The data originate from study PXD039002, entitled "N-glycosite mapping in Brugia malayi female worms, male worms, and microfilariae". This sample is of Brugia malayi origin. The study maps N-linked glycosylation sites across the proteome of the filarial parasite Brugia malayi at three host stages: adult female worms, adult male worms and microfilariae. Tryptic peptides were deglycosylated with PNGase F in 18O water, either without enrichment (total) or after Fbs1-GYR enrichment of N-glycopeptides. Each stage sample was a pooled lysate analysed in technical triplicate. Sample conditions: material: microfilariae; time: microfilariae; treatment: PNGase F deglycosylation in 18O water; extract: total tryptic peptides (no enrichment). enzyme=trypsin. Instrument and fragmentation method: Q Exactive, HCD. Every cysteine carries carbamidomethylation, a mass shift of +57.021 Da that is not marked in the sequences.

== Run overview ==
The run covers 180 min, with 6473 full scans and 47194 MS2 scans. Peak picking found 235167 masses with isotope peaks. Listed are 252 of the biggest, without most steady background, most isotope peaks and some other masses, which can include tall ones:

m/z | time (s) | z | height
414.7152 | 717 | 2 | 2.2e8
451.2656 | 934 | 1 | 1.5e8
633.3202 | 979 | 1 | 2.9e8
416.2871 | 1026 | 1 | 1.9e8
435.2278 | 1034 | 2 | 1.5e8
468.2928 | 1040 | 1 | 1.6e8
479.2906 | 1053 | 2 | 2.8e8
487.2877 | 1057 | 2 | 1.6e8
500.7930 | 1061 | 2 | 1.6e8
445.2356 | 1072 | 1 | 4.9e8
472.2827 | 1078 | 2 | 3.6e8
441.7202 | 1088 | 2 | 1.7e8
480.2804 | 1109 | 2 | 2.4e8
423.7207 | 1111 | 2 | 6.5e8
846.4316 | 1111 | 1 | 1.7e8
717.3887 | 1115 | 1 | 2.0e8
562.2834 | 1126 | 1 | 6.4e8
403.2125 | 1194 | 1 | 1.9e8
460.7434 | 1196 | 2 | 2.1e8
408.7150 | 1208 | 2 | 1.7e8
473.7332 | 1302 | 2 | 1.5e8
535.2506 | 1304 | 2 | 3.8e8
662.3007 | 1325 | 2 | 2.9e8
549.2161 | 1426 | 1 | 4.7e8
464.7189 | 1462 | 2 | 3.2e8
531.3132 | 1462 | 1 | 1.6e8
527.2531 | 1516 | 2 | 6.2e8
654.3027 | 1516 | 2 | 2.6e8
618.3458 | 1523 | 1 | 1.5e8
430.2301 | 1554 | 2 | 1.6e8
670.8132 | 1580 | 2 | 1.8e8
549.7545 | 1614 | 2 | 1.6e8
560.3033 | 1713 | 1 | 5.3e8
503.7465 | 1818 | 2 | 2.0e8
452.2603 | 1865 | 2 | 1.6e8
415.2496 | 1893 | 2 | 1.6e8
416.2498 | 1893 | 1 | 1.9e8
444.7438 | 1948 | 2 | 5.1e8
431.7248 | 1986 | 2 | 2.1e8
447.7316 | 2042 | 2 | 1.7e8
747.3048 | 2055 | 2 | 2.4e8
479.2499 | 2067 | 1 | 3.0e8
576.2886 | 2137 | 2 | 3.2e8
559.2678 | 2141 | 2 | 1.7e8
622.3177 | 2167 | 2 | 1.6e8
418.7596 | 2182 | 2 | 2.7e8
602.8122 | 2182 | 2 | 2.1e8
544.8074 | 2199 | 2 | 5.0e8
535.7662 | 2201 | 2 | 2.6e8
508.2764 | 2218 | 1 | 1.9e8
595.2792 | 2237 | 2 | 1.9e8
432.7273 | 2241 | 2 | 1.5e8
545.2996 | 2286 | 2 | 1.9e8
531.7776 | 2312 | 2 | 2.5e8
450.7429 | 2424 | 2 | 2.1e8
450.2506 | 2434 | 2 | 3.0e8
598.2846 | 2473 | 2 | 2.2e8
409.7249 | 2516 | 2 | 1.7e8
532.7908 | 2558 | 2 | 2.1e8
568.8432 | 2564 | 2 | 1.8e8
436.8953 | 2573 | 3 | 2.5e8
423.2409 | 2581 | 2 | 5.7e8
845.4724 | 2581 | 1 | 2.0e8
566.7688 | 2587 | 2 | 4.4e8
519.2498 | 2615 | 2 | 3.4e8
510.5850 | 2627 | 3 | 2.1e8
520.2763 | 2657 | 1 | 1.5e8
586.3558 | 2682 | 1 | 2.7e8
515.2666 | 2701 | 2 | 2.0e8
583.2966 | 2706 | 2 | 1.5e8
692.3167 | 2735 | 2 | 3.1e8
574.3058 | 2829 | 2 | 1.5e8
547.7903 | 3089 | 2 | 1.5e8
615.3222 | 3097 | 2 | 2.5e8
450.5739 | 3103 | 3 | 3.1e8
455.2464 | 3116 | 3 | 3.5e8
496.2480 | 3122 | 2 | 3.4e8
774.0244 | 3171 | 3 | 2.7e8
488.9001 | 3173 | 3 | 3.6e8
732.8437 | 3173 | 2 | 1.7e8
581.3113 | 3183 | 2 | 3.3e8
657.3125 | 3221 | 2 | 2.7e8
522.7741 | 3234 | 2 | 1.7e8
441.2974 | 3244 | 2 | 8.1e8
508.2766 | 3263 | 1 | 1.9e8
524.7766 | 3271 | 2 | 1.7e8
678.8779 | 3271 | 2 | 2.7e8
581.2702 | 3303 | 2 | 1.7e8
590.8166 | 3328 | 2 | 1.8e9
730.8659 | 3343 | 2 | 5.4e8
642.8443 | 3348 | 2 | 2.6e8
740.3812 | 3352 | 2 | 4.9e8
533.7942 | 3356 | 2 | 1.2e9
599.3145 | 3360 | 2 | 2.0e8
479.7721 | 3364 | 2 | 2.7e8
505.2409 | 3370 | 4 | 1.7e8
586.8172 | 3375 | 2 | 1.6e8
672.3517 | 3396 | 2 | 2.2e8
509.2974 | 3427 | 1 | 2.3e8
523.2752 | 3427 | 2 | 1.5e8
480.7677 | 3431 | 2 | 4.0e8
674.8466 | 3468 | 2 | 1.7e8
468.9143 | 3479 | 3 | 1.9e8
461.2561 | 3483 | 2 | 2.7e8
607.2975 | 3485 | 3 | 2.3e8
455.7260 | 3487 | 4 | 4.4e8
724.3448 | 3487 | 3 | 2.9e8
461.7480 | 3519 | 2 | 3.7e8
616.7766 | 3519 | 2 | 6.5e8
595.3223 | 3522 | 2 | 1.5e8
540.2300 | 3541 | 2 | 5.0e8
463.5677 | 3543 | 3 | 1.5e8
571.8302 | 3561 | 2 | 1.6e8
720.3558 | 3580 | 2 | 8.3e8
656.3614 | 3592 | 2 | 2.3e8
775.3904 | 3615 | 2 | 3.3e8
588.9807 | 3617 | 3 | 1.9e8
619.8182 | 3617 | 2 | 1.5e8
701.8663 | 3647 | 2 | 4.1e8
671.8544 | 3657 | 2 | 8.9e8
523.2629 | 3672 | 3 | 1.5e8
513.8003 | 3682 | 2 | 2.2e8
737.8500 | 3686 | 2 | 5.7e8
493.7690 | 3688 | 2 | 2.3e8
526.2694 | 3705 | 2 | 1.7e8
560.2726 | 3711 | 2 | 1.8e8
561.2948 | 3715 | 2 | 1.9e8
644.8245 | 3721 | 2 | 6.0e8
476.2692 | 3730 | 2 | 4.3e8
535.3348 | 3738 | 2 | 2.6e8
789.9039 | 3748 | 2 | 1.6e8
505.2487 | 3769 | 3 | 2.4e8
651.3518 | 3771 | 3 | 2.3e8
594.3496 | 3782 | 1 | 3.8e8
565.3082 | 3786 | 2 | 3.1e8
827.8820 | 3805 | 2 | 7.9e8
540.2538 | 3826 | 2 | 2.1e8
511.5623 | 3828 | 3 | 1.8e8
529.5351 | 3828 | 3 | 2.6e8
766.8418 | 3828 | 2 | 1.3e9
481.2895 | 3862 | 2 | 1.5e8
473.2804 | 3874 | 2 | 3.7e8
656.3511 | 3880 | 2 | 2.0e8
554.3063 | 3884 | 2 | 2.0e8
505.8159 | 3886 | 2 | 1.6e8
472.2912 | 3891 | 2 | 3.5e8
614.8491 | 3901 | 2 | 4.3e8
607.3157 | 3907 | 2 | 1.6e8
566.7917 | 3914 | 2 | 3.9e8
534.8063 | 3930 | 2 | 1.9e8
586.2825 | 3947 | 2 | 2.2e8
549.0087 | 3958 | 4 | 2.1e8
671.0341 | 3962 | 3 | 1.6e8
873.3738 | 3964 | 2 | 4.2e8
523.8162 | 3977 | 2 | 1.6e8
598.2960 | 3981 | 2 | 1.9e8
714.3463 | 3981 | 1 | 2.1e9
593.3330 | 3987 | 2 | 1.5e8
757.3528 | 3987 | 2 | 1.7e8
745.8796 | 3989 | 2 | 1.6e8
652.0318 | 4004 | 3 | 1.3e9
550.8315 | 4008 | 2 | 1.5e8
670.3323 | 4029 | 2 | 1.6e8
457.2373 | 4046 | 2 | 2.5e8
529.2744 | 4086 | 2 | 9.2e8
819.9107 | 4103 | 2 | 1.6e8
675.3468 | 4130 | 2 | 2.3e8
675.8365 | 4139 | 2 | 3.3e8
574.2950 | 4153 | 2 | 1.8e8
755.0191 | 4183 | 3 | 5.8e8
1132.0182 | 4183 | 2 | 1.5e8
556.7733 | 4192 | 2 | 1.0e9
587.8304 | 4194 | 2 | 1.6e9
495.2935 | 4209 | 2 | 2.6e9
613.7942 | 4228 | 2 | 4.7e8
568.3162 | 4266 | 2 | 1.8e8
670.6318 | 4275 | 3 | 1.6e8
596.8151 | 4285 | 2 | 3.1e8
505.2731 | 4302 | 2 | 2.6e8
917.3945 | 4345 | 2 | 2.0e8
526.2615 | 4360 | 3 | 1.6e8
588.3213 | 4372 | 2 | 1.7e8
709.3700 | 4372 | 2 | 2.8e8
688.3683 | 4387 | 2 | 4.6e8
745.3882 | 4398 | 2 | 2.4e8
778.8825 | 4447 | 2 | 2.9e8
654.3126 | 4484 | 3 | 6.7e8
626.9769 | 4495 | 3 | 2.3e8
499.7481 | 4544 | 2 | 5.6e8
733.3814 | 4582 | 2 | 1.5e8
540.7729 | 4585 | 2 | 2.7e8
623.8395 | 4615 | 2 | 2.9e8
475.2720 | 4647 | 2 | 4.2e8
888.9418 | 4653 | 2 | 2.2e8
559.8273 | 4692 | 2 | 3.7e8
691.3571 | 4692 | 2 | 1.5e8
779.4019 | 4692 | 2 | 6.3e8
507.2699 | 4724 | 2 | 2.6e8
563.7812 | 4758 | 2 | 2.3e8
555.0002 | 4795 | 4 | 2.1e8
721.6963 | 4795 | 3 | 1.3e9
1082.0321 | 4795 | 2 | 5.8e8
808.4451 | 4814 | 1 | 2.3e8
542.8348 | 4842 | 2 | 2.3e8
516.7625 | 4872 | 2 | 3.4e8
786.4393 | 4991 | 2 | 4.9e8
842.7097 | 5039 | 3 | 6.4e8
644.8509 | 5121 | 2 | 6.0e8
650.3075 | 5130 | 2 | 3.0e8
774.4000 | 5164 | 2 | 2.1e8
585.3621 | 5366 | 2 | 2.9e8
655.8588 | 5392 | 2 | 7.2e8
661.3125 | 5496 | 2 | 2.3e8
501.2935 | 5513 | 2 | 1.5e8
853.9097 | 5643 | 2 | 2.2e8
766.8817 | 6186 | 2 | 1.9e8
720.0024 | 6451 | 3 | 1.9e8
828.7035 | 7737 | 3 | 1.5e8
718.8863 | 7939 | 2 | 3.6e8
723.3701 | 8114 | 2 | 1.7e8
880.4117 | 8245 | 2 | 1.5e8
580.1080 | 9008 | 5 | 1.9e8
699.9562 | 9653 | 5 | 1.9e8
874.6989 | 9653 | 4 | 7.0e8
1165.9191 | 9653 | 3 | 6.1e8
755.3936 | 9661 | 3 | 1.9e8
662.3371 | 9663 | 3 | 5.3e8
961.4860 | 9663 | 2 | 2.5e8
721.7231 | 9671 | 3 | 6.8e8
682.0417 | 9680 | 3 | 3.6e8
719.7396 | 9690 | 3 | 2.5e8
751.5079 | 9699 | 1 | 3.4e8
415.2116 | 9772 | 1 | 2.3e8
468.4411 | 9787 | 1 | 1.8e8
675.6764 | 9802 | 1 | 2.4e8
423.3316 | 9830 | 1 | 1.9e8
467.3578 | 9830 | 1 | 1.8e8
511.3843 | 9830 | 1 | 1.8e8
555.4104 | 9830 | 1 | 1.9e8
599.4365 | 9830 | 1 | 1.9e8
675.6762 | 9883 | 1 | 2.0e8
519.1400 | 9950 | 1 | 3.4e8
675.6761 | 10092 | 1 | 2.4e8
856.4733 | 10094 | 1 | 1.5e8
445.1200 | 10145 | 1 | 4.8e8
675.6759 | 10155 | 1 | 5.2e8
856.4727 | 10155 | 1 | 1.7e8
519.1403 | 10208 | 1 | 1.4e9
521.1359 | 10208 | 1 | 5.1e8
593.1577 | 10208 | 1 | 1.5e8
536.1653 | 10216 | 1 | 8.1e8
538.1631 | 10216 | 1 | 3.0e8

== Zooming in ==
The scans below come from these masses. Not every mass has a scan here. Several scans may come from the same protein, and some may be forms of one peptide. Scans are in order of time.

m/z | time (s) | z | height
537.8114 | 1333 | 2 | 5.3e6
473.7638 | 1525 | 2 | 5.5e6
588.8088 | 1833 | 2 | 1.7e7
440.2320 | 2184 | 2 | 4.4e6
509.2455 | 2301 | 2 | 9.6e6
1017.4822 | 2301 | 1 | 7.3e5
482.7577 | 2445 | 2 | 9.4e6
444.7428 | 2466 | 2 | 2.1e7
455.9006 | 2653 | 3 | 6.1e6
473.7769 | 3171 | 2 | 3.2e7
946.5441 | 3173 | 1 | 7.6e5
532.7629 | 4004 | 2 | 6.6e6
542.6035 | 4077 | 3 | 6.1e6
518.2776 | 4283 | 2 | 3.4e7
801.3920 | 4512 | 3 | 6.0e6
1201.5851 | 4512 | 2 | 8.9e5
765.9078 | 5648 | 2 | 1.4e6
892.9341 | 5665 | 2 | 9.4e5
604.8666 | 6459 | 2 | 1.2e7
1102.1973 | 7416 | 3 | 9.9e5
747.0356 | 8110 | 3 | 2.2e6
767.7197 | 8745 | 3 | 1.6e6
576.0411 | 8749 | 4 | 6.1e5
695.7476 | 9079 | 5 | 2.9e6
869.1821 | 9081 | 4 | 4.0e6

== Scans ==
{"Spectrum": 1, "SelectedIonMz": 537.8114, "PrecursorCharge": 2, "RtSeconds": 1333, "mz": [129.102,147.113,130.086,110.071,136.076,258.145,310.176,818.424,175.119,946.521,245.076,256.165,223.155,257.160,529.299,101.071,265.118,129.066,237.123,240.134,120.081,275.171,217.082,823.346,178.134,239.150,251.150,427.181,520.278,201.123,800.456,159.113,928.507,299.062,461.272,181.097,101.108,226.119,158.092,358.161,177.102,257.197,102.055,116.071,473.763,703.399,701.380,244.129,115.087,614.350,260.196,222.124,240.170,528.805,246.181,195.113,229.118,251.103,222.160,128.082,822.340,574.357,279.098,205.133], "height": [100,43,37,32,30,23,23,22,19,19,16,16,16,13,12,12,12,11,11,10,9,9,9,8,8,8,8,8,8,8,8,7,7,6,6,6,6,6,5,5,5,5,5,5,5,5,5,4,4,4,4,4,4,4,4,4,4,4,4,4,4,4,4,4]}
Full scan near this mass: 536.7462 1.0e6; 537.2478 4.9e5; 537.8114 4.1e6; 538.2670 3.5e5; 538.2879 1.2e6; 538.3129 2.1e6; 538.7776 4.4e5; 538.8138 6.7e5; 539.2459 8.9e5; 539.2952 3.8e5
Peptide matches:
1. KKDELSVQK, 99%
Fragment annotation:
| m/z | ion |
|---|---|
| 101.071 | immonium Q |
| 101.108 | a1 |
| 102.055 | immonium E |
| 129.102 | y1-18 |
| 130.086 | y1-17 |
| 147.113 | y1 |
| 240.170 | b2-17 |
| 257.160 | y2-18 |
| 257.197 | b2 |
| 258.145 | y2-17 |
| 275.171 | y2 |
| 358.161 | internal-DEL |
| 461.272 | y4 |
| 473.763 | y8^2 |
| 528.805 | precursor-18^2 |
| 529.299 | precursor-17^2 |
| 574.357 | y5 |
| 614.350 | b5 |
| 701.380 | b6 |
| 703.399 | y6 |
| 800.456 | b7 |
| 818.424 | y7 |
| 928.507 | b8 |
| 946.521 | y8 |

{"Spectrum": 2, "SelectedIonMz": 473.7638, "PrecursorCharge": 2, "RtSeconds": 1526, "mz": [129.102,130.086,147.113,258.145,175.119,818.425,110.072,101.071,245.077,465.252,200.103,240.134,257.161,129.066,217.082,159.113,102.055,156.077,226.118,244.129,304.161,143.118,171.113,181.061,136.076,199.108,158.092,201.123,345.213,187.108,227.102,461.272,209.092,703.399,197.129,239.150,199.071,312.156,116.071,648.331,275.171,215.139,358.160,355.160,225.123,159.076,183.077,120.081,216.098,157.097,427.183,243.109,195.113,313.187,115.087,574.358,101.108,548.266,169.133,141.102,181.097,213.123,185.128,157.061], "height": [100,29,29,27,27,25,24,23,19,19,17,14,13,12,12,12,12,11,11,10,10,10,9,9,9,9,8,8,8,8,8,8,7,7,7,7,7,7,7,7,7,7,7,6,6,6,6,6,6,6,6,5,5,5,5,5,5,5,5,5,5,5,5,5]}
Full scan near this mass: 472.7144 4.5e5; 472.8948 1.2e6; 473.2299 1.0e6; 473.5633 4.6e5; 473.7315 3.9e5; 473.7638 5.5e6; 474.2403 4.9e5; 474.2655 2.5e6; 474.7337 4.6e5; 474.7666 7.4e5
Against scan 1, the neutral mass is about 128.10 Da lighter. Shared peaks include scan 1's y1, y2, y4, y5, y6 and y7.
Peptide matches:
1. KDELSVQK, 99%
Fragment annotation:
| m/z | ion |
|---|---|
| 101.071 | immonium Q |
| 101.108 | a1 |
| 102.055 | immonium E |
| 129.102 | y1-18 |
| 130.086 | y1-17 |
| 147.113 | y1 |
| 226.118 | b2-18 |
| 227.102 | b2-17 |
| 244.129 | b2 |
| 257.161 | y2-18 |
| 258.145 | y2-17 |
| 275.171 | y2 |
| 355.160 | b3-18 |
| 358.160 | internal-DEL |
| 461.272 | y4 |
| 465.252 | precursor-17^2 |
| 574.358 | y5 |
| 703.399 | y6 |
| 818.425 | y7 |

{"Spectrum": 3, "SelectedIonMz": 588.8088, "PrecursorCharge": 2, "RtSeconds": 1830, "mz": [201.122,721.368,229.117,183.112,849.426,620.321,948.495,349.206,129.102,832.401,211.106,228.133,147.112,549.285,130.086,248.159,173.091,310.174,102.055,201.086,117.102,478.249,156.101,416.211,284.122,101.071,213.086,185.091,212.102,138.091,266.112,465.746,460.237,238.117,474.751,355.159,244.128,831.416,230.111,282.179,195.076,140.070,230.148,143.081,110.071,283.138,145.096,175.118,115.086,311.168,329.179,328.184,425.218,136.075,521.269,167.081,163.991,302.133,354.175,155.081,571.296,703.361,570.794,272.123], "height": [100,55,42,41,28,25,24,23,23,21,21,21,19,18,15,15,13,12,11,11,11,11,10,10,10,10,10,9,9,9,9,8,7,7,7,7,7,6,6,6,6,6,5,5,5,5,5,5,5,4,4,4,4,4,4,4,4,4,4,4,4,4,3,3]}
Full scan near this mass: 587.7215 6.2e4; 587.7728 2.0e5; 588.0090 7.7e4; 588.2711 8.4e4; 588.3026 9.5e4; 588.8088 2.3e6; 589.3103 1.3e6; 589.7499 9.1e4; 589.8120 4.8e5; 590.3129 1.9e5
Peptide matches:
1. EVVQTAAETTK, 99%
Fragment annotation:
| m/z | ion |
|---|---|
| 101.071 | immonium Q |
| 102.055 | a1 |
| 115.086 | internal-AA-28 |
| 129.102 | y1-18 |
| 130.086 | y1-17 |
| 143.081 | internal-AA |
| 145.096 | internal-TA-28 |
| 147.112 | y1 |
| 155.081 | internal-TA-18 |
| 173.091 | internal-TA |
| 201.086 | internal-AE |
| 201.122 | a2 |
| 211.106 | b2-18 |
| 212.102 | internal-QT-18 |
| 228.133 | internal-VQ |
| 229.117 | b2 |
| 230.111 | internal-QT |
| 230.148 | y2-18 |
| 244.128 | internal-TAA |
| 248.159 | y2 |
| 272.123 | internal-AAE |
| 284.122 | internal-AET-18 |
| 302.133 | internal-AET |
| 310.174 | b3-18 |
| 311.168 | internal-VQT-18 |
| 328.184 | b3 |
| 329.179 | internal-VQT |
| 349.206 | y3 |
| 416.211 | y8-18^2 |
| 425.218 | y8^2 |
| 460.237 | y4-18 |
| 465.746 | y9-18^2 |
| 474.751 | y9^2 |
| 478.249 | y4 |
| 549.285 | y5 |
| 620.321 | y6 |
| 703.361 | y7-18 |
| 721.368 | y7 |
| 831.416 | y8-18 |
| 832.401 | y8-17 |
| 849.426 | y8 |
| 948.495 | y9 |

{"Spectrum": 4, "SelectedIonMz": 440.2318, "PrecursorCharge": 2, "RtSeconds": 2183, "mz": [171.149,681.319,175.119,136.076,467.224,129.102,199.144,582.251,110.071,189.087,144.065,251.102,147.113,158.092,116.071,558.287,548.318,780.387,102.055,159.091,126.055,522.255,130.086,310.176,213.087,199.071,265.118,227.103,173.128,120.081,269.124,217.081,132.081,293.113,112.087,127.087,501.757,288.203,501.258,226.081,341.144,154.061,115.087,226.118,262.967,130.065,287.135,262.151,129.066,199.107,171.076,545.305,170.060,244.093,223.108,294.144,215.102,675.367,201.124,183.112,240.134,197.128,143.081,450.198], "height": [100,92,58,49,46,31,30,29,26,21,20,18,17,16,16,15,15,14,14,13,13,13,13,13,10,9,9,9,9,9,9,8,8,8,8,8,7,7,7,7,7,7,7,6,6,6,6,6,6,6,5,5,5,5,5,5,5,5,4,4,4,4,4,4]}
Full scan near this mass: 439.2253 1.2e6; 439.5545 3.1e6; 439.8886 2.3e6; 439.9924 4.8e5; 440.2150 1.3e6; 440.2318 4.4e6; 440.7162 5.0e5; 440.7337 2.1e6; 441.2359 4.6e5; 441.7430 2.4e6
Peptide matches:
1. VVVDYER, 99%
Fragment annotation:
| m/z | ion |
|---|---|
| 102.055 | immonium E |
| 112.087 | immonium R-17 |
| 136.076 | immonium Y |
| 158.092 | y1-17 |
| 171.149 | a2 |
| 175.119 | y1 |
| 199.144 | b2 |
| 215.102 | internal-VD |
| 265.118 | internal-YE-28 |
| 287.135 | y2-17 |
| 293.113 | internal-YE |
| 450.198 | y3-17 |
| 467.224 | y3 |
| 558.287 | b5-18 |
| 582.251 | y4 |
| 681.319 | y5 |
| 780.387 | y6 |

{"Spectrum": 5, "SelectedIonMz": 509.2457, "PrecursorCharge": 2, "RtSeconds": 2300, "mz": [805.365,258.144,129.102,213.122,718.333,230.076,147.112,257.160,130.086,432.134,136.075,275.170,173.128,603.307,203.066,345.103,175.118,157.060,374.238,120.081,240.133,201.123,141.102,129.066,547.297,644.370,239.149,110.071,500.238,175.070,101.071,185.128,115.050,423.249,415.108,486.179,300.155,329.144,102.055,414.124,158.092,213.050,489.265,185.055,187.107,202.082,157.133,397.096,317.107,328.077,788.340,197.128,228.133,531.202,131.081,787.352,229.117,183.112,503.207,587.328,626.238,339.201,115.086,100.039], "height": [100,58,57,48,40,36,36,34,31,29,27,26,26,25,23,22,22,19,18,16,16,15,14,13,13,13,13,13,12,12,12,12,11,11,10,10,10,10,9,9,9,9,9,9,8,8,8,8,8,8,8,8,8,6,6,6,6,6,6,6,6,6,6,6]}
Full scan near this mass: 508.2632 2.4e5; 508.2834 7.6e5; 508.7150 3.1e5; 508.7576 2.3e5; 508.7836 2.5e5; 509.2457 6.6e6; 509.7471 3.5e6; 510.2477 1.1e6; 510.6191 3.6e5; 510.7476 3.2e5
Peptide matches:
1. (+42.01)-GLSDNDVQK, 99%
Fragment annotation:
| m/z | ion |
|---|---|
| 100.039 | b1 |
| 101.071 | immonium Q |
| 129.102 | y1-18 |
| 130.086 | y1-17 |
| 147.112 | y1 |
| 173.128 | internal-LS-28 |
| 175.070 | internal-SD-28 |
| 183.112 | internal-LS-18 |
| 185.055 | internal-SD-18 |
| 185.128 | a2 |
| 201.123 | internal-LS |
| 202.082 | internal-DN-28 |
| 203.066 | internal-SD |
| 213.122 | b2 |
| 228.133 | internal-VQ |
| 230.076 | internal-DN |
| 257.160 | y2-18 |
| 258.144 | y2-17 |
| 275.170 | y2 |
| 300.155 | b3 |
| 317.107 | internal-SDN |
| 329.144 | internal-NDV |
| 345.103 | internal-DND |
| 374.238 | y3 |
| 432.134 | internal-SDND |
| 489.265 | y4 |
| 500.238 | precursor-18^2 |
| 603.307 | y5 |
| 626.238 | b6-18 |
| 718.333 | y6 |
| 787.352 | y7-18 |
| 788.340 | y7-17 |
| 805.365 | y7 |

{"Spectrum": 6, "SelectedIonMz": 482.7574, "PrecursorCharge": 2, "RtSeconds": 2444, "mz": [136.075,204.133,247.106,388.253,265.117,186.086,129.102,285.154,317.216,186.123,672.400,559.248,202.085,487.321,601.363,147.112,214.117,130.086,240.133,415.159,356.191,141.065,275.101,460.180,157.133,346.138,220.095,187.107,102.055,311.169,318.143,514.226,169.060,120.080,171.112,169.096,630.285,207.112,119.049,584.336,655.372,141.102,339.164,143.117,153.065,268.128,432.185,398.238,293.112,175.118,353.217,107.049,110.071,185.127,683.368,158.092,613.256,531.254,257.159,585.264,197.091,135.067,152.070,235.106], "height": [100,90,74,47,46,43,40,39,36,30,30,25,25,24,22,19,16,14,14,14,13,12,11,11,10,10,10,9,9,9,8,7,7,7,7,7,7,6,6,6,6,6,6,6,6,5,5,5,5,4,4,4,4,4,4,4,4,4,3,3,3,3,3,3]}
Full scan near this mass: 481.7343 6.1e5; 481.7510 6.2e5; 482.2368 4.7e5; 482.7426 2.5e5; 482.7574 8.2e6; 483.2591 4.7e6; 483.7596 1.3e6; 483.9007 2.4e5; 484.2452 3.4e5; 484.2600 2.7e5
Peptide matches:
1. EYANVAIGK, 99%
Fragment annotation:
| m/z | ion |
|---|---|
| 102.055 | a1 |
| 129.102 | y1-18 |
| 130.086 | y1-17 |
| 136.075 | immonium Y |
| 143.117 | internal-VA-28 |
| 147.112 | y1 |
| 157.133 | internal-AI-28 |
| 158.092 | internal-AN-28 |
| 171.112 | internal-VA |
| 185.127 | internal-AI |
| 186.086 | internal-AN |
| 186.123 | y2-18 |
| 187.107 | y2-17 |
| 204.133 | y2 |
| 207.112 | internal-YA-28 |
| 214.117 | internal-NV |
| 235.106 | internal-YA |
| 265.117 | a2 |
| 275.101 | b2-18 |
| 285.154 | internal-ANV |
| 293.112 | b2 |
| 317.216 | y3 |
| 346.138 | b3-18 |
| 356.191 | internal-ANVA |
| 388.253 | y4 |
| 398.238 | internal-NVAI |
| 460.180 | b4-18 |
| 487.321 | y5 |
| 559.248 | b5-18 |
| 584.336 | y6-17 |
| 601.363 | y6 |
| 630.285 | b6-18 |
| 655.372 | y7-17 |
| 672.400 | y7 |

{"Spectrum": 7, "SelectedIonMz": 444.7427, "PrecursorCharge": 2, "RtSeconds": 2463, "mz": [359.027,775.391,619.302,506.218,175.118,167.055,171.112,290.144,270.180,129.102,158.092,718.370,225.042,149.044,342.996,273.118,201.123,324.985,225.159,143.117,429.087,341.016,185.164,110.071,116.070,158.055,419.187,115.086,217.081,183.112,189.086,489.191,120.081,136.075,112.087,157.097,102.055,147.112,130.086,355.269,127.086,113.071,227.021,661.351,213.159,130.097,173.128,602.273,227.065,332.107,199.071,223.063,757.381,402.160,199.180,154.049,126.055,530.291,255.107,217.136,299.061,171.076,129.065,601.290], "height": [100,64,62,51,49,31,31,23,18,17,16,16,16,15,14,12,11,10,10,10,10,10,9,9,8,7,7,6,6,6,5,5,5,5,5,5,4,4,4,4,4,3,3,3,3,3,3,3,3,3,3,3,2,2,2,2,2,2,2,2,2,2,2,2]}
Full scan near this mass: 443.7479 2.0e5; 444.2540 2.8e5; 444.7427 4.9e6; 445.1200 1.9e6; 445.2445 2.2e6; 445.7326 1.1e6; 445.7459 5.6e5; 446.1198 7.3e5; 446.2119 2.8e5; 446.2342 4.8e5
Peptide matches:
1. IGVLSEDR, 99%
Fragment annotation:
| m/z | ion |
|---|---|
| 102.055 | immonium E |
| 112.087 | immonium R-17 |
| 129.102 | internal-GV-28 |
| 143.117 | a2 |
| 157.097 | internal-GV |
| 158.092 | y1-17 |
| 171.112 | b2 |
| 173.128 | internal-LS-28 |
| 175.118 | y1 |
| 183.112 | internal-LS-18 |
| 185.164 | internal-VL-28 |
| 189.086 | internal-SE-28 |
| 199.071 | internal-SE-18 |
| 201.123 | internal-LS |
| 213.159 | internal-VL |
| 217.081 | internal-SE |
| 270.180 | b3 |
| 273.118 | y2-17 |
| 290.144 | y2 |
| 332.107 | internal-SED |
| 402.160 | y3-17 |
| 419.187 | y3 |
| 489.191 | y4-17 |
| 506.218 | y4 |
| 601.290 | y5-18 |
| 602.273 | y5-17 |
| 619.302 | y5 |
| 718.370 | y6 |
| 757.381 | y7-18 |
| 775.391 | y7 |

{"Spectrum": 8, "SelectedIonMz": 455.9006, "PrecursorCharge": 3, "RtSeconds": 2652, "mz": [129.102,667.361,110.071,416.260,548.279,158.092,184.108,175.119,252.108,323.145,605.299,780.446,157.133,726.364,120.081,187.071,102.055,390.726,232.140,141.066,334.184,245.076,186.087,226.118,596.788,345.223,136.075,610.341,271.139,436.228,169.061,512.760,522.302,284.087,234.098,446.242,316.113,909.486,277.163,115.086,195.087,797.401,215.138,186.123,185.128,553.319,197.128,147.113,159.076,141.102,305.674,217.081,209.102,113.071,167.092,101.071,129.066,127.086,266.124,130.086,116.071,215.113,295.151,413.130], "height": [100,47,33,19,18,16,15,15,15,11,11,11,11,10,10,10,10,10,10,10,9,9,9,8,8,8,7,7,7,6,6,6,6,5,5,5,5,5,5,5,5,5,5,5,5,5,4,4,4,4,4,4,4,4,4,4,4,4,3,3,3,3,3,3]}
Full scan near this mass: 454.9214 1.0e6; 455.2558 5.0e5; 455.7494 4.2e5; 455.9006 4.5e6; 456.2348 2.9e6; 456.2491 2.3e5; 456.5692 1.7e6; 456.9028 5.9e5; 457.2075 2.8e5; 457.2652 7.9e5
Peptide matches: unassigned

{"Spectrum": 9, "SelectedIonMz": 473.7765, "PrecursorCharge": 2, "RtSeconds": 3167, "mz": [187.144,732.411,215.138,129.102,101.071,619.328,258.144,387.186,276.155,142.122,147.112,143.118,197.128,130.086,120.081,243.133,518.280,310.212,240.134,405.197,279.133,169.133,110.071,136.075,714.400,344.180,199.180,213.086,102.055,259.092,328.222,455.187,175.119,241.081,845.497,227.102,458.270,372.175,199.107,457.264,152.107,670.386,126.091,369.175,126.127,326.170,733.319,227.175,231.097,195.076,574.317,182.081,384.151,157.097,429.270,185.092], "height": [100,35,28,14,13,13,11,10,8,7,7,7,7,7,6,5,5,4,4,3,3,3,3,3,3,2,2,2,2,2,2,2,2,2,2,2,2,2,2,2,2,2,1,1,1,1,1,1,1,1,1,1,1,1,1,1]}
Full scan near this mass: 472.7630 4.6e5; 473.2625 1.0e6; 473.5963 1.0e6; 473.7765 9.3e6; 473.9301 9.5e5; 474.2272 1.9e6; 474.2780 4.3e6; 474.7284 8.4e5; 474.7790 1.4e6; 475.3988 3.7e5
Peptide matches:
1. TLLTLEEK, 99%
Fragment annotation:
| m/z | ion |
|---|---|
| 102.055 | immonium E |
| 129.102 | y1-18 |
| 130.086 | y1-17 |
| 147.112 | y1 |
| 187.144 | a2 |
| 197.128 | b2-18 |
| 199.180 | internal-LL-28 |
| 215.138 | b2 |
| 227.175 | internal-LL |
| 231.097 | internal-EE-28 |
| 241.081 | internal-EE-18 |
| 243.133 | internal-LE |
| 258.144 | y2-18 |
| 259.092 | internal-EE |
| 276.155 | y2 |
| 310.212 | b3-18 |
| 326.170 | internal-TLE-18 |
| 328.222 | b3 |
| 344.180 | internal-TLE |
| 372.175 | internal-LEE |
| 387.186 | y3-18 |
| 405.197 | y3 |
| 429.270 | b4 |
| 457.264 | internal-LTLE |
| 518.280 | y4 |
| 619.328 | y5 |
| 714.400 | y6-18 |
| 732.411 | y6 |
| 845.497 | y7 |

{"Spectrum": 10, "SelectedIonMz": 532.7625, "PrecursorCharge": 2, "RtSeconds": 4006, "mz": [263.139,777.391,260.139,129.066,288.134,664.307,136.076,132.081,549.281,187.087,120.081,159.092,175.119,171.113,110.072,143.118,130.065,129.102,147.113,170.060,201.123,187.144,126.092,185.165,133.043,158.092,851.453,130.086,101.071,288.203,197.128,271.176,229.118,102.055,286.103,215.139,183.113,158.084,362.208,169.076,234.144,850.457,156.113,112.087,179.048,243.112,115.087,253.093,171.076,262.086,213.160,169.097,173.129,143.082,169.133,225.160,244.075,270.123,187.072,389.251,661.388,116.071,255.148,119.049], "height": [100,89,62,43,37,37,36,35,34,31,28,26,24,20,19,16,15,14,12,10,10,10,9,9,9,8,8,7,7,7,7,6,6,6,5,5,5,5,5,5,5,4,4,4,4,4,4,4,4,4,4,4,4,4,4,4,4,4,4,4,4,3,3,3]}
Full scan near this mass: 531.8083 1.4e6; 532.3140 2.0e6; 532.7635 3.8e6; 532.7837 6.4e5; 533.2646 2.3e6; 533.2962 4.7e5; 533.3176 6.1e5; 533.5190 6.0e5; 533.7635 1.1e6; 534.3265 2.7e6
Peptide matches:
1. TWLDCTLR, 99%
Fragment annotation:
| m/z | ion |
|---|---|
| 112.087 | immonium R-17 |
| 133.043 | immonium C(cam) |
| 158.092 | y1-17 |
| 159.092 | immonium W |
| 175.119 | y1 |
| 260.139 | a2 |
| 270.123 | b2-18 |
| 271.176 | y2-17 |
| 288.134 | b2 |
| 288.203 | y2 |
| 389.251 | y3 |
| 549.281 | y4 |
| 664.307 | y5 |
| 777.391 | y6 |

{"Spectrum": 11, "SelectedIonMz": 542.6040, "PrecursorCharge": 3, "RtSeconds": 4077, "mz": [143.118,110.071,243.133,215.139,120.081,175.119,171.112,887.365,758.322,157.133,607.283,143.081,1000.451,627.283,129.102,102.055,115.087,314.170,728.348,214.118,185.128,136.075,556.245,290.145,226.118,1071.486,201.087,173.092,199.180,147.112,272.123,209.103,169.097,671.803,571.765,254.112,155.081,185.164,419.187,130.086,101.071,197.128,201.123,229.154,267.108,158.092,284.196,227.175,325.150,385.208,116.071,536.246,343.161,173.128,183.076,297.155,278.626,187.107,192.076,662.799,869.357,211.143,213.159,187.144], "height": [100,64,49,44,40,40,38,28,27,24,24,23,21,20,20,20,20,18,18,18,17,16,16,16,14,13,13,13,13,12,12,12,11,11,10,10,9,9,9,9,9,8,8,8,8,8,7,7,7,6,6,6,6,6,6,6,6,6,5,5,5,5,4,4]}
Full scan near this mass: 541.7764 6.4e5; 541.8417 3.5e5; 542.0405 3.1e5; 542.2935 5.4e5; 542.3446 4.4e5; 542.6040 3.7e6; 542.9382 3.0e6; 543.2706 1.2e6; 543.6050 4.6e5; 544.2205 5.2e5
Peptide matches:
1. AVLEAAALEMAHEDR, 99%
Fragment annotation:
| m/z | ion |
|---|---|
| 102.055 | immonium E |
| 110.071 | immonium H |
| 115.087 | internal-AA-28 |
| 143.081 | internal-AA |
| 143.118 | a2 |
| 157.133 | internal-AL-28 |
| 158.092 | y1-17 |
| 171.112 | b2 |
| 173.092 | internal-EA-28 |
| 175.119 | y1 |
| 183.076 | internal-EA-18 |
| 185.128 | internal-AL |
| 185.164 | internal-VL-28 |
| 201.087 | internal-EA |
| 209.103 | internal-AH |
| 213.159 | internal-VL |
| 214.118 | internal-AAA |
| 215.139 | internal-LE-28 |
| 243.133 | internal-LE |
| 254.112 | internal-EAA-18 |
| 267.108 | internal-HE |
| 272.123 | internal-EAA |
| 278.626 | y4^2 |
| 284.196 | b3 |
| 290.145 | y2 |
| 314.170 | internal-LEA |
| 343.161 | internal-EAAA |
| 385.208 | internal-LEAA |
| 419.187 | y3 |
| 536.246 | y9^2 |
| 556.245 | y4 |
| 571.765 | y10^2 |
| 607.283 | y11^2 |
| 627.283 | y5 |
| 662.799 | y12-18^2 |
| 671.803 | y12^2 |
| 728.348 | y13^2 |
| 758.322 | y6 |
| 869.357 | y7-18 |
| 887.365 | y7 |
| 1000.451 | y8 |
| 1071.486 | y9 |

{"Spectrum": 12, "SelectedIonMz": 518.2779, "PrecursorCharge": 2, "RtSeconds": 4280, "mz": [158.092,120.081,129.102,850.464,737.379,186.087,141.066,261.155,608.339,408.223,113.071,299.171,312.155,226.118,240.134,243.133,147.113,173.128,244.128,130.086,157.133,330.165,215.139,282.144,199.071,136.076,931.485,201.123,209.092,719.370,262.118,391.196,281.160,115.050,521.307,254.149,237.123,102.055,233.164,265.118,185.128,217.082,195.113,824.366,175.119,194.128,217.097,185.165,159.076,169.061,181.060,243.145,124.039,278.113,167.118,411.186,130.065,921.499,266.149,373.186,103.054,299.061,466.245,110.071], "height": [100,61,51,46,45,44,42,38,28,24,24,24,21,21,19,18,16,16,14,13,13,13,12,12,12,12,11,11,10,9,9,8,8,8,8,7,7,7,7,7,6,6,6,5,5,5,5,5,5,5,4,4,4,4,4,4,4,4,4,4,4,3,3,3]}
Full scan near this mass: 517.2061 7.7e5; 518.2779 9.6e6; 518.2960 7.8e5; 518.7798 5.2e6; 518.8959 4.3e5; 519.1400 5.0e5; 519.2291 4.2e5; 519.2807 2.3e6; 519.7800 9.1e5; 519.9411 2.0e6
Peptide matches:
1. NALESLFNK, 99%
Fragment annotation:
| m/z | ion |
|---|---|
| 102.055 | immonium E |
| 120.081 | immonium F |
| 129.102 | y1-18 |
| 130.086 | y1-17 |
| 147.113 | y1 |
| 157.133 | internal-AL-28 |
| 158.092 | a2 |
| 169.061 | b2-17 |
| 173.128 | internal-SL-28 |
| 185.128 | internal-AL |
| 186.087 | b2 |
| 199.071 | internal-ES-18 |
| 201.123 | internal-SL |
| 215.139 | internal-LE-28 |
| 217.082 | internal-ES |
| 243.133 | internal-LE |
| 243.145 | y2-18 |
| 244.128 | y2-17 |
| 261.155 | y2 |
| 262.118 | internal-FN |
| 281.160 | b3-18 |
| 282.144 | b3-17 |
| 299.171 | b3 |
| 312.155 | internal-LES-18 |
| 330.165 | internal-LES |
| 391.196 | y3-17 |
| 408.223 | y3 |
| 411.186 | b4-17 |
| 521.307 | y4 |
| 608.339 | y5 |
| 719.370 | y6-18 |
| 737.379 | y6 |
| 850.464 | y7 |
| 921.499 | y8 |

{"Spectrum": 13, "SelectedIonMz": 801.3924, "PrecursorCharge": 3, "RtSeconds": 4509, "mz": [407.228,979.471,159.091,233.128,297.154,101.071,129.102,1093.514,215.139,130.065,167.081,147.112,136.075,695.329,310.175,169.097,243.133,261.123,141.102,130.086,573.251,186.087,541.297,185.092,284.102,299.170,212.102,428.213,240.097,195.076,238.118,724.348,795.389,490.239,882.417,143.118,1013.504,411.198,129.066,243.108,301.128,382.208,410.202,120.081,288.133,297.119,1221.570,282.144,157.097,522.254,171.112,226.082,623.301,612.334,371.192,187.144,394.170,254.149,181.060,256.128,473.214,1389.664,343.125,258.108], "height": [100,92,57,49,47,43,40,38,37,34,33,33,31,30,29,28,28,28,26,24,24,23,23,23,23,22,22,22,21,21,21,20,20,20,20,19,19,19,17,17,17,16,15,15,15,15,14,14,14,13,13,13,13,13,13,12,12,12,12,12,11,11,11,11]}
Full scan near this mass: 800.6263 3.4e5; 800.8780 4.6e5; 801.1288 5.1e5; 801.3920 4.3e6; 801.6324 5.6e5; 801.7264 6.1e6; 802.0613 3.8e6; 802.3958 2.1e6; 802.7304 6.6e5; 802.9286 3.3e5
Peptide matches:
1. IEQGIATWNPAQNPSATTDPYK, 99%
Fragment annotation:
| m/z | ion |
|---|---|
| 101.071 | immonium Q |
| 129.102 | y1-18 |
| 130.086 | y1-17 |
| 136.075 | immonium Y |
| 141.102 | internal-PA-28 |
| 143.118 | internal-GI-28 |
| 147.112 | y1 |
| 157.097 | internal-PS-28 |
| 159.091 | immonium W |
| 167.081 | internal-PS-18 |
| 169.097 | internal-PA |
| 171.112 | internal-GI |
| 185.092 | internal-PS |
| 186.087 | internal-QG |
| 212.102 | internal-NP |
| 215.139 | a2 |
| 233.128 | internal-PY-28 |
| 238.118 | internal-PSA-18 |
| 240.097 | internal-EQ-18 |
| 243.108 | internal-QN |
| 243.133 | b2 |
| 256.128 | internal-PSA |
| 258.108 | internal-EQ |
| 261.123 | internal-PY |
| 288.133 | internal-TW |
| 297.154 | internal-PAQ |
| 299.170 | internal-QGI |
| 301.128 | internal-WN |
| 310.175 | y2 |
| 371.192 | b3 |
| 407.228 | y3 |
| 410.202 | b4-18 |
| 411.198 | internal-NPAQ |
| 428.213 | b4 |
| 473.214 | internal-ATWN |
| 490.239 | y9^2 |
| 522.254 | y4 |
| 541.297 | b5 |
| 573.251 | internal-PSATTD |
| 612.334 | b6 |
| 623.301 | y5 |
| 695.329 | y13^2 |
| 724.348 | y6 |
| 795.389 | y7 |
| 882.417 | y8 |
| 979.471 | y9 |
| 1013.504 | b9 |
| 1093.514 | y10 |
| 1221.570 | y11 |
| 1389.664 | y13 |

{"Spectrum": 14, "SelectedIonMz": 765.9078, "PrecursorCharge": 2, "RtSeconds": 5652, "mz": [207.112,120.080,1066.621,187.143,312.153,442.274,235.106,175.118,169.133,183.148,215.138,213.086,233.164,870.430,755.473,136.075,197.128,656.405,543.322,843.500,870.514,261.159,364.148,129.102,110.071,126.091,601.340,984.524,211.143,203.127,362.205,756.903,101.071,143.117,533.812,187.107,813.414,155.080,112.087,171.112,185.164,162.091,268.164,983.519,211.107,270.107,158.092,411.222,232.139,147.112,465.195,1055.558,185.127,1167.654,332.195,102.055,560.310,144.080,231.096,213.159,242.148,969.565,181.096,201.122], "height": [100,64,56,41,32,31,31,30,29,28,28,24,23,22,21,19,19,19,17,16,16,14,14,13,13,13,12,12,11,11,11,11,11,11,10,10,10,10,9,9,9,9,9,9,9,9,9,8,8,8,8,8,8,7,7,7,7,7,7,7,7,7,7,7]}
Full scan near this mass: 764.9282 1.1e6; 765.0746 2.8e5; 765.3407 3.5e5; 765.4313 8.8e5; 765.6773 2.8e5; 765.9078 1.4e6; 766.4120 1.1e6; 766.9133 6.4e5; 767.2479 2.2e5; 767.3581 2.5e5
Peptide matches:
1. SFETPVDVLTPIGR, 90%
Fragment annotation:
| m/z | ion |
|---|---|
| 102.055 | immonium E |
| 112.087 | immonium R-17 |
| 120.080 | immonium F |
| 143.117 | internal-IG-28 |
| 158.092 | y1-17 |
| 169.133 | internal-PV-28 |
| 171.112 | internal-IG |
| 175.118 | y1 |
| 183.148 | internal-PI-28 |
| 185.164 | internal-VL-28 |
| 187.143 | internal-LT-28 |
| 197.128 | internal-PV |
| 207.112 | a2 |
| 211.143 | internal-PI |
| 213.086 | internal-ET-18 |
| 213.159 | internal-VL |
| 215.138 | internal-LT |
| 231.096 | internal-ET |
| 232.139 | y2 |
| 235.106 | b2 |
| 268.164 | internal-PIG |
| 312.153 | internal-PVD |
| 364.148 | b3 |
| 411.222 | internal-PVDV |
| 442.274 | y4 |
| 465.195 | b4 |
| 533.812 | y10^2 |
| 543.322 | y5 |
| 656.405 | y6 |
| 755.473 | y7 |
| 756.903 | precursor-18^2 |
| 969.565 | y9 |
| 1066.621 | y10 |

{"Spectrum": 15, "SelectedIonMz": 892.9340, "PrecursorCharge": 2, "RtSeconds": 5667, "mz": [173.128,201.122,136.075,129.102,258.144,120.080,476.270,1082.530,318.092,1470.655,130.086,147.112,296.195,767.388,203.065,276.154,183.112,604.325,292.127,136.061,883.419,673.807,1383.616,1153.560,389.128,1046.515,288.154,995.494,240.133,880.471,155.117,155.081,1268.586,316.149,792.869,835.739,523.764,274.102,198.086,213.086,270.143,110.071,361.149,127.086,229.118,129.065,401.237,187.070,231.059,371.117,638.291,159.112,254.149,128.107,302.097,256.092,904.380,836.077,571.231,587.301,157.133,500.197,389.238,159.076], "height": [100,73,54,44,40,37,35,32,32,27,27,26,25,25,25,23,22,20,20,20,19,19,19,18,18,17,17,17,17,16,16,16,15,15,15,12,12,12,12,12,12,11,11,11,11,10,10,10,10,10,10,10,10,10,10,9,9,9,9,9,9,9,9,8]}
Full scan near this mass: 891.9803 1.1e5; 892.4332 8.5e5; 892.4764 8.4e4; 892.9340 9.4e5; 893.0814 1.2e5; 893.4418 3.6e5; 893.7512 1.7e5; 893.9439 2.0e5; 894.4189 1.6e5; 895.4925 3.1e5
Peptide matches:
1. LSLSDDASDLYQSIEK picked at isotope +1, 99%
Fragment annotation:
| m/z | ion |
|---|---|
| 129.102 | y1-18 |
| 130.086 | y1-17 |
| 136.075 | immonium Y |
| 147.112 | y1 |
| 159.076 | internal-AS |
| 173.128 | a2 |
| 183.112 | b2-18 |
| 187.070 | internal-DA |
| 201.122 | b2 |
| 203.065 | internal-SD |
| 229.118 | internal-DL |
| 231.059 | internal-DD |
| 256.092 | internal-DAS-18 |
| 258.144 | y2-18 |
| 270.143 | internal-SLS-18 |
| 274.102 | internal-DAS |
| 276.154 | y2 |
| 288.154 | internal-SLS |
| 292.127 | internal-YQ |
| 296.195 | b3-18 |
| 302.097 | internal-DDA |
| 316.149 | internal-LSD |
| 318.092 | internal-SDD |
| 389.128 | internal-SDDA |
| 389.238 | y3 |
| 401.237 | b4 |
| 476.270 | y4 |
| 587.301 | y5-17 |
| 604.325 | y5 |
| 767.388 | y6 |
| 880.471 | y7 |
| 883.419 | precursor-18^2 |
| 904.380 | b9 |
| 995.494 | y8 |
| 1082.530 | y9 |
| 1153.560 | y10 |
| 1268.586 | y11 |
| 1383.616 | y12 |
| 1470.655 | y13 |

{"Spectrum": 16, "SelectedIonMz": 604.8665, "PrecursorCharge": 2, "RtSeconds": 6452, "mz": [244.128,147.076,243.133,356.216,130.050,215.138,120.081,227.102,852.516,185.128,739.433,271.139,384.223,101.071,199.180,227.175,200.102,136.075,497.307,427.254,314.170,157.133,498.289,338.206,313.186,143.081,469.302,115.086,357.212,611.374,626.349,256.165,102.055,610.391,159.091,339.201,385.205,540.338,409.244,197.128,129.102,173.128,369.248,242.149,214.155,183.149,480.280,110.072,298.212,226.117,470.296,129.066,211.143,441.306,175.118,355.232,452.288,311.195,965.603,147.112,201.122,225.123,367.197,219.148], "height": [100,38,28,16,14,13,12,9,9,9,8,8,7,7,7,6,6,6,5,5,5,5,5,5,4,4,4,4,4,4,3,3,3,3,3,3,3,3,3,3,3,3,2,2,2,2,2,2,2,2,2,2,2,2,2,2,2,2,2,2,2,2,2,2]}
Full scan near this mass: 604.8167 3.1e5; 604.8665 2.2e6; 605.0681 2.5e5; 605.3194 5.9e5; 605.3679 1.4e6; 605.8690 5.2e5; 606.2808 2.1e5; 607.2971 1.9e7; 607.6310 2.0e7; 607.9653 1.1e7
Peptide matches:
1. LELIAAQIIPQ, 99%
Fragment annotation:
| m/z | ion |
|---|---|
| 101.071 | immonium Q |
| 102.055 | immonium E |
| 115.086 | internal-AA-28 |
| 129.066 | y1-18 |
| 130.050 | y1-17 |
| 143.081 | internal-AA |
| 147.076 | y1 |
| 157.133 | internal-IA-28 |
| 183.149 | internal-IP-28 |
| 185.128 | internal-IA |
| 199.180 | internal-LI-28 |
| 200.102 | internal-AQ |
| 211.143 | internal-IP |
| 214.155 | internal-QI-28 |
| 215.138 | a2 |
| 225.123 | b2-18 |
| 226.117 | y2-18 |
| 227.102 | y2-17 |
| 227.175 | internal-LI |
| 242.149 | internal-QI |
| 243.133 | b2 |
| 244.128 | y2 |
| 256.165 | internal-IAA |
| 271.139 | internal-AAQ |
| 298.212 | internal-LIA |
| 313.186 | internal-AQI |
| 338.206 | b3-18 |
| 339.201 | y3-18 |
| 355.232 | internal-QII |
| 356.216 | b3 |
| 357.212 | y3 |
| 369.248 | internal-LIAA |
| 384.223 | internal-IAAQ |
| 427.254 | internal-ELIA |
| 441.306 | a4 |
| 452.288 | y4-18 |
| 469.302 | b4 |
| 470.296 | y4 |
| 540.338 | b5 |
| 611.374 | b6 |
| 739.433 | b7 |
| 852.516 | b8 |
| 965.603 | b9 |

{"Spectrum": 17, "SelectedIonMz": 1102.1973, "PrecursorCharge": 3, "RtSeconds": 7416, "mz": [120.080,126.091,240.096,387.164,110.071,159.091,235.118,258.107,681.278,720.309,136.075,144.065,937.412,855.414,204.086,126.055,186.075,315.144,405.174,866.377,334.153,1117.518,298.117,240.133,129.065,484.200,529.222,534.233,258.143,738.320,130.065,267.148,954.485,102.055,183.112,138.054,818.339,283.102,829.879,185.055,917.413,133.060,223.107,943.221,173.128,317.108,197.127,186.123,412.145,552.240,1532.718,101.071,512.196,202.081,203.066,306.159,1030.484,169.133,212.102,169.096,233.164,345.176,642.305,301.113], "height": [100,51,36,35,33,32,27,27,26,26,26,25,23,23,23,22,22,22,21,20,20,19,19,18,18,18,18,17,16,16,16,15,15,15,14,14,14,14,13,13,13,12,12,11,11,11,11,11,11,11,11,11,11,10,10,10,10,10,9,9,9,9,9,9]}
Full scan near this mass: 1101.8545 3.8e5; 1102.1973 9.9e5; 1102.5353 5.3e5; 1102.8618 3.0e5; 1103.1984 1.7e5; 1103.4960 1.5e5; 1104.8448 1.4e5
Peptide matches: unknown

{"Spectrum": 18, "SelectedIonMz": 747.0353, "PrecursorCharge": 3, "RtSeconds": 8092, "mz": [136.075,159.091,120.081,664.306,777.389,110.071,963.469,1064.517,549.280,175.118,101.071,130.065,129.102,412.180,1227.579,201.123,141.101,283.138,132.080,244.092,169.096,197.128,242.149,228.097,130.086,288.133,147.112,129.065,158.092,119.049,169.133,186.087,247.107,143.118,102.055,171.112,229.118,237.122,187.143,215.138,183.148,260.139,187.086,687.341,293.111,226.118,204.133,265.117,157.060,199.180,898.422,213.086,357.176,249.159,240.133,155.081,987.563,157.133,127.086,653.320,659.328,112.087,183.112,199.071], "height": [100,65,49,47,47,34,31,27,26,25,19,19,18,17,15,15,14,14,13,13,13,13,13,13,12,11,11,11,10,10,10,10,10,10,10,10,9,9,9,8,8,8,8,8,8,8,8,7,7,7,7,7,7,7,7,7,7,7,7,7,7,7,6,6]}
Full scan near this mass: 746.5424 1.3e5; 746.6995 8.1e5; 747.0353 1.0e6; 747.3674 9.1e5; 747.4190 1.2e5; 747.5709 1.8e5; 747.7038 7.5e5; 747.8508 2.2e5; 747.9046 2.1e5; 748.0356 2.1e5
Peptide matches:
1. GSTPANELQIYTWLDCTLR picked at isotope +1, 90%
Fragment annotation:
| m/z | ion |
|---|---|
| 101.071 | immonium Q |
| 102.055 | immonium E |
| 112.087 | immonium R-17 |
| 136.075 | immonium Y |
| 141.101 | internal-PA-28 |
| 158.092 | y1-17 |
| 159.091 | immonium W |
| 169.096 | internal-PA |
| 175.118 | y1 |
| 186.087 | internal-AN |
| 187.143 | internal-TL-28 |
| 197.128 | internal-TL-18 |
| 201.123 | internal-LD-28 |
| 215.138 | internal-TL |
| 228.097 | b3-18 |
| 229.118 | internal-LD |
| 237.122 | internal-YT-28 |
| 242.149 | internal-LQ |
| 244.092 | internal-NE |
| 247.107 | internal-YT-18 |
| 260.139 | internal-TW-28 |
| 265.117 | internal-YT |
| 283.138 | internal-PAN |
| 288.133 | internal-TW |
| 357.176 | internal-NEL |
| 412.180 | internal-PANE |
| 549.280 | y4 |
| 653.320 | internal-PANELQ |
| 664.306 | y5 |
| 777.389 | y6 |
| 898.422 | b9 |
| 963.469 | y7 |
| 1064.517 | y8 |
| 1227.579 | y9 |

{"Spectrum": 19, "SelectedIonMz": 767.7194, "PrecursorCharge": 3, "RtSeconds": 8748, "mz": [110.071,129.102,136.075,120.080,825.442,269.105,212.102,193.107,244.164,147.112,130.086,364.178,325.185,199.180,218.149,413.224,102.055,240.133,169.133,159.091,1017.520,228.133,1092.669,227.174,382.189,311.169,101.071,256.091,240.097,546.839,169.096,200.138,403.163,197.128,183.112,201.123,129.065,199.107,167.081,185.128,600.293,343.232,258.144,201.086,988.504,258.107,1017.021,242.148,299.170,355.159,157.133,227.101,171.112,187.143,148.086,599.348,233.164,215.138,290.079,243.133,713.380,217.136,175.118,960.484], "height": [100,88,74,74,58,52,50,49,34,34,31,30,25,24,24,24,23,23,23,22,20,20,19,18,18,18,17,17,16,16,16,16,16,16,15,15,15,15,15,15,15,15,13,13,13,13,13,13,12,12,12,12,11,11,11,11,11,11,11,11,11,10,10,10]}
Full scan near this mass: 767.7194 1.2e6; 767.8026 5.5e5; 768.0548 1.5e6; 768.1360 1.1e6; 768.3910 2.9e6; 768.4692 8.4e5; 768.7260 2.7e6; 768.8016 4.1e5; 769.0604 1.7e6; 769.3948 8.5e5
Peptide matches:
1. HMIAFIEQEAIEKAEEVDAK, 90%
Fragment annotation:
| m/z | ion |
|---|---|
| 101.071 | immonium Q |
| 102.055 | immonium E |
| 110.071 | immonium H |
| 120.080 | immonium F |
| 129.102 | y1-18 |
| 130.086 | y1-17 |
| 147.112 | y1 |
| 200.138 | y2-18 |
| 201.123 | y2-17 |
| 218.149 | y2 |
| 269.105 | b2 |
| 364.178 | b3-18 |
| 382.189 | b3 |
| 600.293 | b5 |
| 713.380 | b6 |
| 960.484 | y17^2 |
| 1017.021 | y18^2 |
| 1017.520 | y18^2 M+1 |

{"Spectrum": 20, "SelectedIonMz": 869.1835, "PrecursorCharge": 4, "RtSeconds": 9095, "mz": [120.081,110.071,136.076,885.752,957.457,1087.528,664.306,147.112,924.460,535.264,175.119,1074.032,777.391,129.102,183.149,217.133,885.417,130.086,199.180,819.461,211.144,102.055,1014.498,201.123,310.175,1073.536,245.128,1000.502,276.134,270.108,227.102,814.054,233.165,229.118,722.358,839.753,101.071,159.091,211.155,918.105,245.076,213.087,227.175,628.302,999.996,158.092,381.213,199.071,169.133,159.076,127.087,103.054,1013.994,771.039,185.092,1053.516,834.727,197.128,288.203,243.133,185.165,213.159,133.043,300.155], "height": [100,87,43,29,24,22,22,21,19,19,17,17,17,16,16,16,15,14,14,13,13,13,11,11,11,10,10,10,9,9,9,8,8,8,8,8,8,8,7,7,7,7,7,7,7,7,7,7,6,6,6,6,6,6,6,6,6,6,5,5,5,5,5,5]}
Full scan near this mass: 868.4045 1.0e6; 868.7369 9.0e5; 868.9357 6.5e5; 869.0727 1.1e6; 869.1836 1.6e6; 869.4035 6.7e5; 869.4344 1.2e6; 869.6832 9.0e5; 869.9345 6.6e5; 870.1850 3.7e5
Peptide matches:
1. RVENELTDNPFRPEESLFHEVDPIVEAYK picked at isotope +1, 90%
Fragment annotation:
| m/z | ion |
|---|---|
| 102.055 | immonium E |
| 110.071 | immonium H |
| 120.081 | b2-17^2 |
| 129.102 | y1-18 |
| 130.086 | y1-17 |
| 136.076 | immonium Y |
| 147.112 | y1 |
| 183.149 | internal-PI-28 |
| 185.092 | internal-DP-28 |
| 185.165 | internal-IV-28 |
| 201.123 | internal-SL |
| 211.144 | internal-PI |
| 213.087 | internal-DP |
| 213.159 | internal-IV |
| 217.133 | internal-PF-28 |
| 227.102 | internal-PE |
| 229.118 | internal-VE |
| 243.133 | internal-EL |
| 245.128 | internal-PF |
| 300.155 | internal-VEA |
| 310.175 | y2 |
| 381.213 | y3 |
| 628.302 | b5 |
| 771.039 | b19^3 |
| 814.054 | b20^3 |
| 819.461 | y7 |
| 885.417 | b22^3 |
| 885.752 | b22^3 M+1 |
| 957.457 | b8 |
| 1013.994 | b17^2 |
| 1014.498 | b17^2 M+1 |
| 1087.528 | b18^2 |

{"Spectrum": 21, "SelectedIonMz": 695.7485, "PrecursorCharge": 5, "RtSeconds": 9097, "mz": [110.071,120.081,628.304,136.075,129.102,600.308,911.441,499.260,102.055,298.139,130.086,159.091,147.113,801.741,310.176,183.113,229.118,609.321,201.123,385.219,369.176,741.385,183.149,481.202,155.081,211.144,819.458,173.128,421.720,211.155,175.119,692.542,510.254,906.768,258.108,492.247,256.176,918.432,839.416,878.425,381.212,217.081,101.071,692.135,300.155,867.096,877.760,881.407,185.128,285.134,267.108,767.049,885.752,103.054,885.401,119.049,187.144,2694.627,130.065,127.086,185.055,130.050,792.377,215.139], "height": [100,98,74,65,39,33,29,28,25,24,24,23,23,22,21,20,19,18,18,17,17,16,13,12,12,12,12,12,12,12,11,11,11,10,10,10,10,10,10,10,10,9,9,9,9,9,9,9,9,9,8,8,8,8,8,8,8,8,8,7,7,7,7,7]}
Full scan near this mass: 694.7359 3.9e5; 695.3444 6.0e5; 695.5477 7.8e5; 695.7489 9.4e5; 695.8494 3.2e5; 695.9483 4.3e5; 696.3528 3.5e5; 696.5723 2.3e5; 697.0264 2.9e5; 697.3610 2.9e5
Peptide matches:
1. RVENELTDNPFRPEESLFHEVDPIVEAYK picked at isotope +2, 90%
Fragment annotation:
| m/z | ion |
|---|---|
| 102.055 | immonium E |
| 110.071 | immonium H |
| 120.081 | b2-17^2 |
| 129.102 | y1-18 |
| 130.086 | y1-17 |
| 136.075 | immonium Y |
| 147.113 | y1 |
| 173.128 | internal-SL-28 |
| 183.113 | internal-SL-18 |
| 183.149 | internal-PI-28 |
| 187.144 | internal-LT-28 |
| 201.123 | internal-SL |
| 211.144 | internal-PI |
| 215.139 | internal-LT |
| 217.081 | internal-TD |
| 229.118 | internal-VE |
| 256.176 | b2 |
| 267.108 | internal-HE |
| 285.134 | internal-FH |
| 300.155 | internal-VEA |
| 310.176 | y2 |
| 381.212 | y3 |
| 385.219 | b3 |
| 421.720 | b7^2 |
| 481.202 | internal-HEVD |
| 492.247 | y4-18 |
| 499.260 | b4 |
| 510.254 | y4 |
| 600.308 | a5 |
| 609.321 | y5 |
| 628.304 | b5 |
| 741.385 | b6 |
| 819.458 | y7 |
| 839.416 | y21^3 |
| 877.760 | y22^3 |
| 911.441 | y23^3 |

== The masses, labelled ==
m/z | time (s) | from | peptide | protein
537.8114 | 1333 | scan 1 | KKDELSVQK | bma-vha-8
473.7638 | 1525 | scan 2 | KDELSVQK | bma-vha-8
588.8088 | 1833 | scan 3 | EVVQTAAETTK | Variable large protein (A0A4E9FSQ6)
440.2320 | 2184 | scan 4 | VVVDYER | Bma-rnp-7
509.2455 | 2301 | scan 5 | (+42.01)-GLSDNDVQK | bma-vha-8
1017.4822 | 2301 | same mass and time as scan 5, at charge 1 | (+42.01)-GLSDNDVQK | bma-vha-8
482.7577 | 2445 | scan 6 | EYANVAIGK | Variable large protein (A0A4E9FSQ6)
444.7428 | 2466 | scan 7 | IGVLSEDR | bma-rps-9
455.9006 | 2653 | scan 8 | unknown | -
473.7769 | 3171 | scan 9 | TLLTLEEK | bma-rps-9
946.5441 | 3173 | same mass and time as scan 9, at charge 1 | TLLTLEEK | bma-rps-9
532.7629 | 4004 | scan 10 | TWLDCTLR | 18 kDa Sin3-associated polypeptide (A0A0J9XV36)
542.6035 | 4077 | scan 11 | AVLEAAALEMAHEDR | Bma-rnp-7
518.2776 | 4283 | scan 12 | NALESLFNK | Variable large protein (A0A4E9FSQ6)
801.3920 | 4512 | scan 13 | IEQGIATWNPAQNPSATTDPYK | Bma-rnp-7
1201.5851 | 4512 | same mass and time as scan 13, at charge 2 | IEQGIATWNPAQNPSATTDPYK | Bma-rnp-7
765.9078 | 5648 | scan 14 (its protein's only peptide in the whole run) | SFETPVDVLTPIGR | Uncharacterized protein (A0A4E9FG25) (rests on one peptide)
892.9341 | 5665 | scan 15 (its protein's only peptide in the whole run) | LSLSDDASDLYQSIEK picked at isotope +1 | Bma-pars-1.1 (rests on one peptide)
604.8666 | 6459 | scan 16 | LELIAAQIIPQ | bma-vha-8
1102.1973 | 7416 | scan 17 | unknown | -
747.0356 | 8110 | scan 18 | GSTPANELQIYTWLDCTLR picked at isotope +1 | 18 kDa Sin3-associated polypeptide (A0A0J9XV36)
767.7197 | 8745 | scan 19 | HMIAFIEQEAIEKAEEVDAK | bma-vha-8
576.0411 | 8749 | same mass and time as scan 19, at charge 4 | HMIAFIEQEAIEKAEEVDAK | bma-vha-8
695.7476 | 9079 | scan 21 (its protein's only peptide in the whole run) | RVENELTDNPFRPEESLFHEVDPIVEAYK picked at isotope +2 | Uncharacterized protein (A0A4E9FIH2) (rests on one peptide)
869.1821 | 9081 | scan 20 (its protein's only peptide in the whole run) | RVENELTDNPFRPEESLFHEVDPIVEAYK picked at isotope +1 | Uncharacterized protein (A0A4E9FIH2) (rests on one peptide)

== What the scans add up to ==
- Scans 1, 2, 5, 16 and 19: 5 peptides of V-type proton ATPase subunit E (bma-vha-8, A0A1U7F175). These scans cover residues 2-10, 14-33, 138-146 and 200-210 of its 226 residues.
- Scans 3, 6 and 12: 3 peptides of Variable large protein (Bm17707, A0A4E9FSQ6). These scans cover residues 10-18 and 21-40 of its 80 residues.
- Scans 4, 11 and 13: 3 peptides of U1 small nuclear ribonucleoprotein 70 kDa (Bma-rnp-7, A0A1P6C3C1). These scans cover residues 81-102, 172-178 and 205-219 of its 302 residues.
- Scans 7 and 9: 2 peptides of Small ribosomal subunit protein uS4 (bma-rps-9, A0A0K0J025). These scans cover residues 58-65 and 83-90 of its 192 residues.
- Scans 10 and 18: 2 peptides of 18 kDa Sin3-associated polypeptide (Bm2247, A0A0J9XV36). These scans cover residues 46-64 of its 165 residues.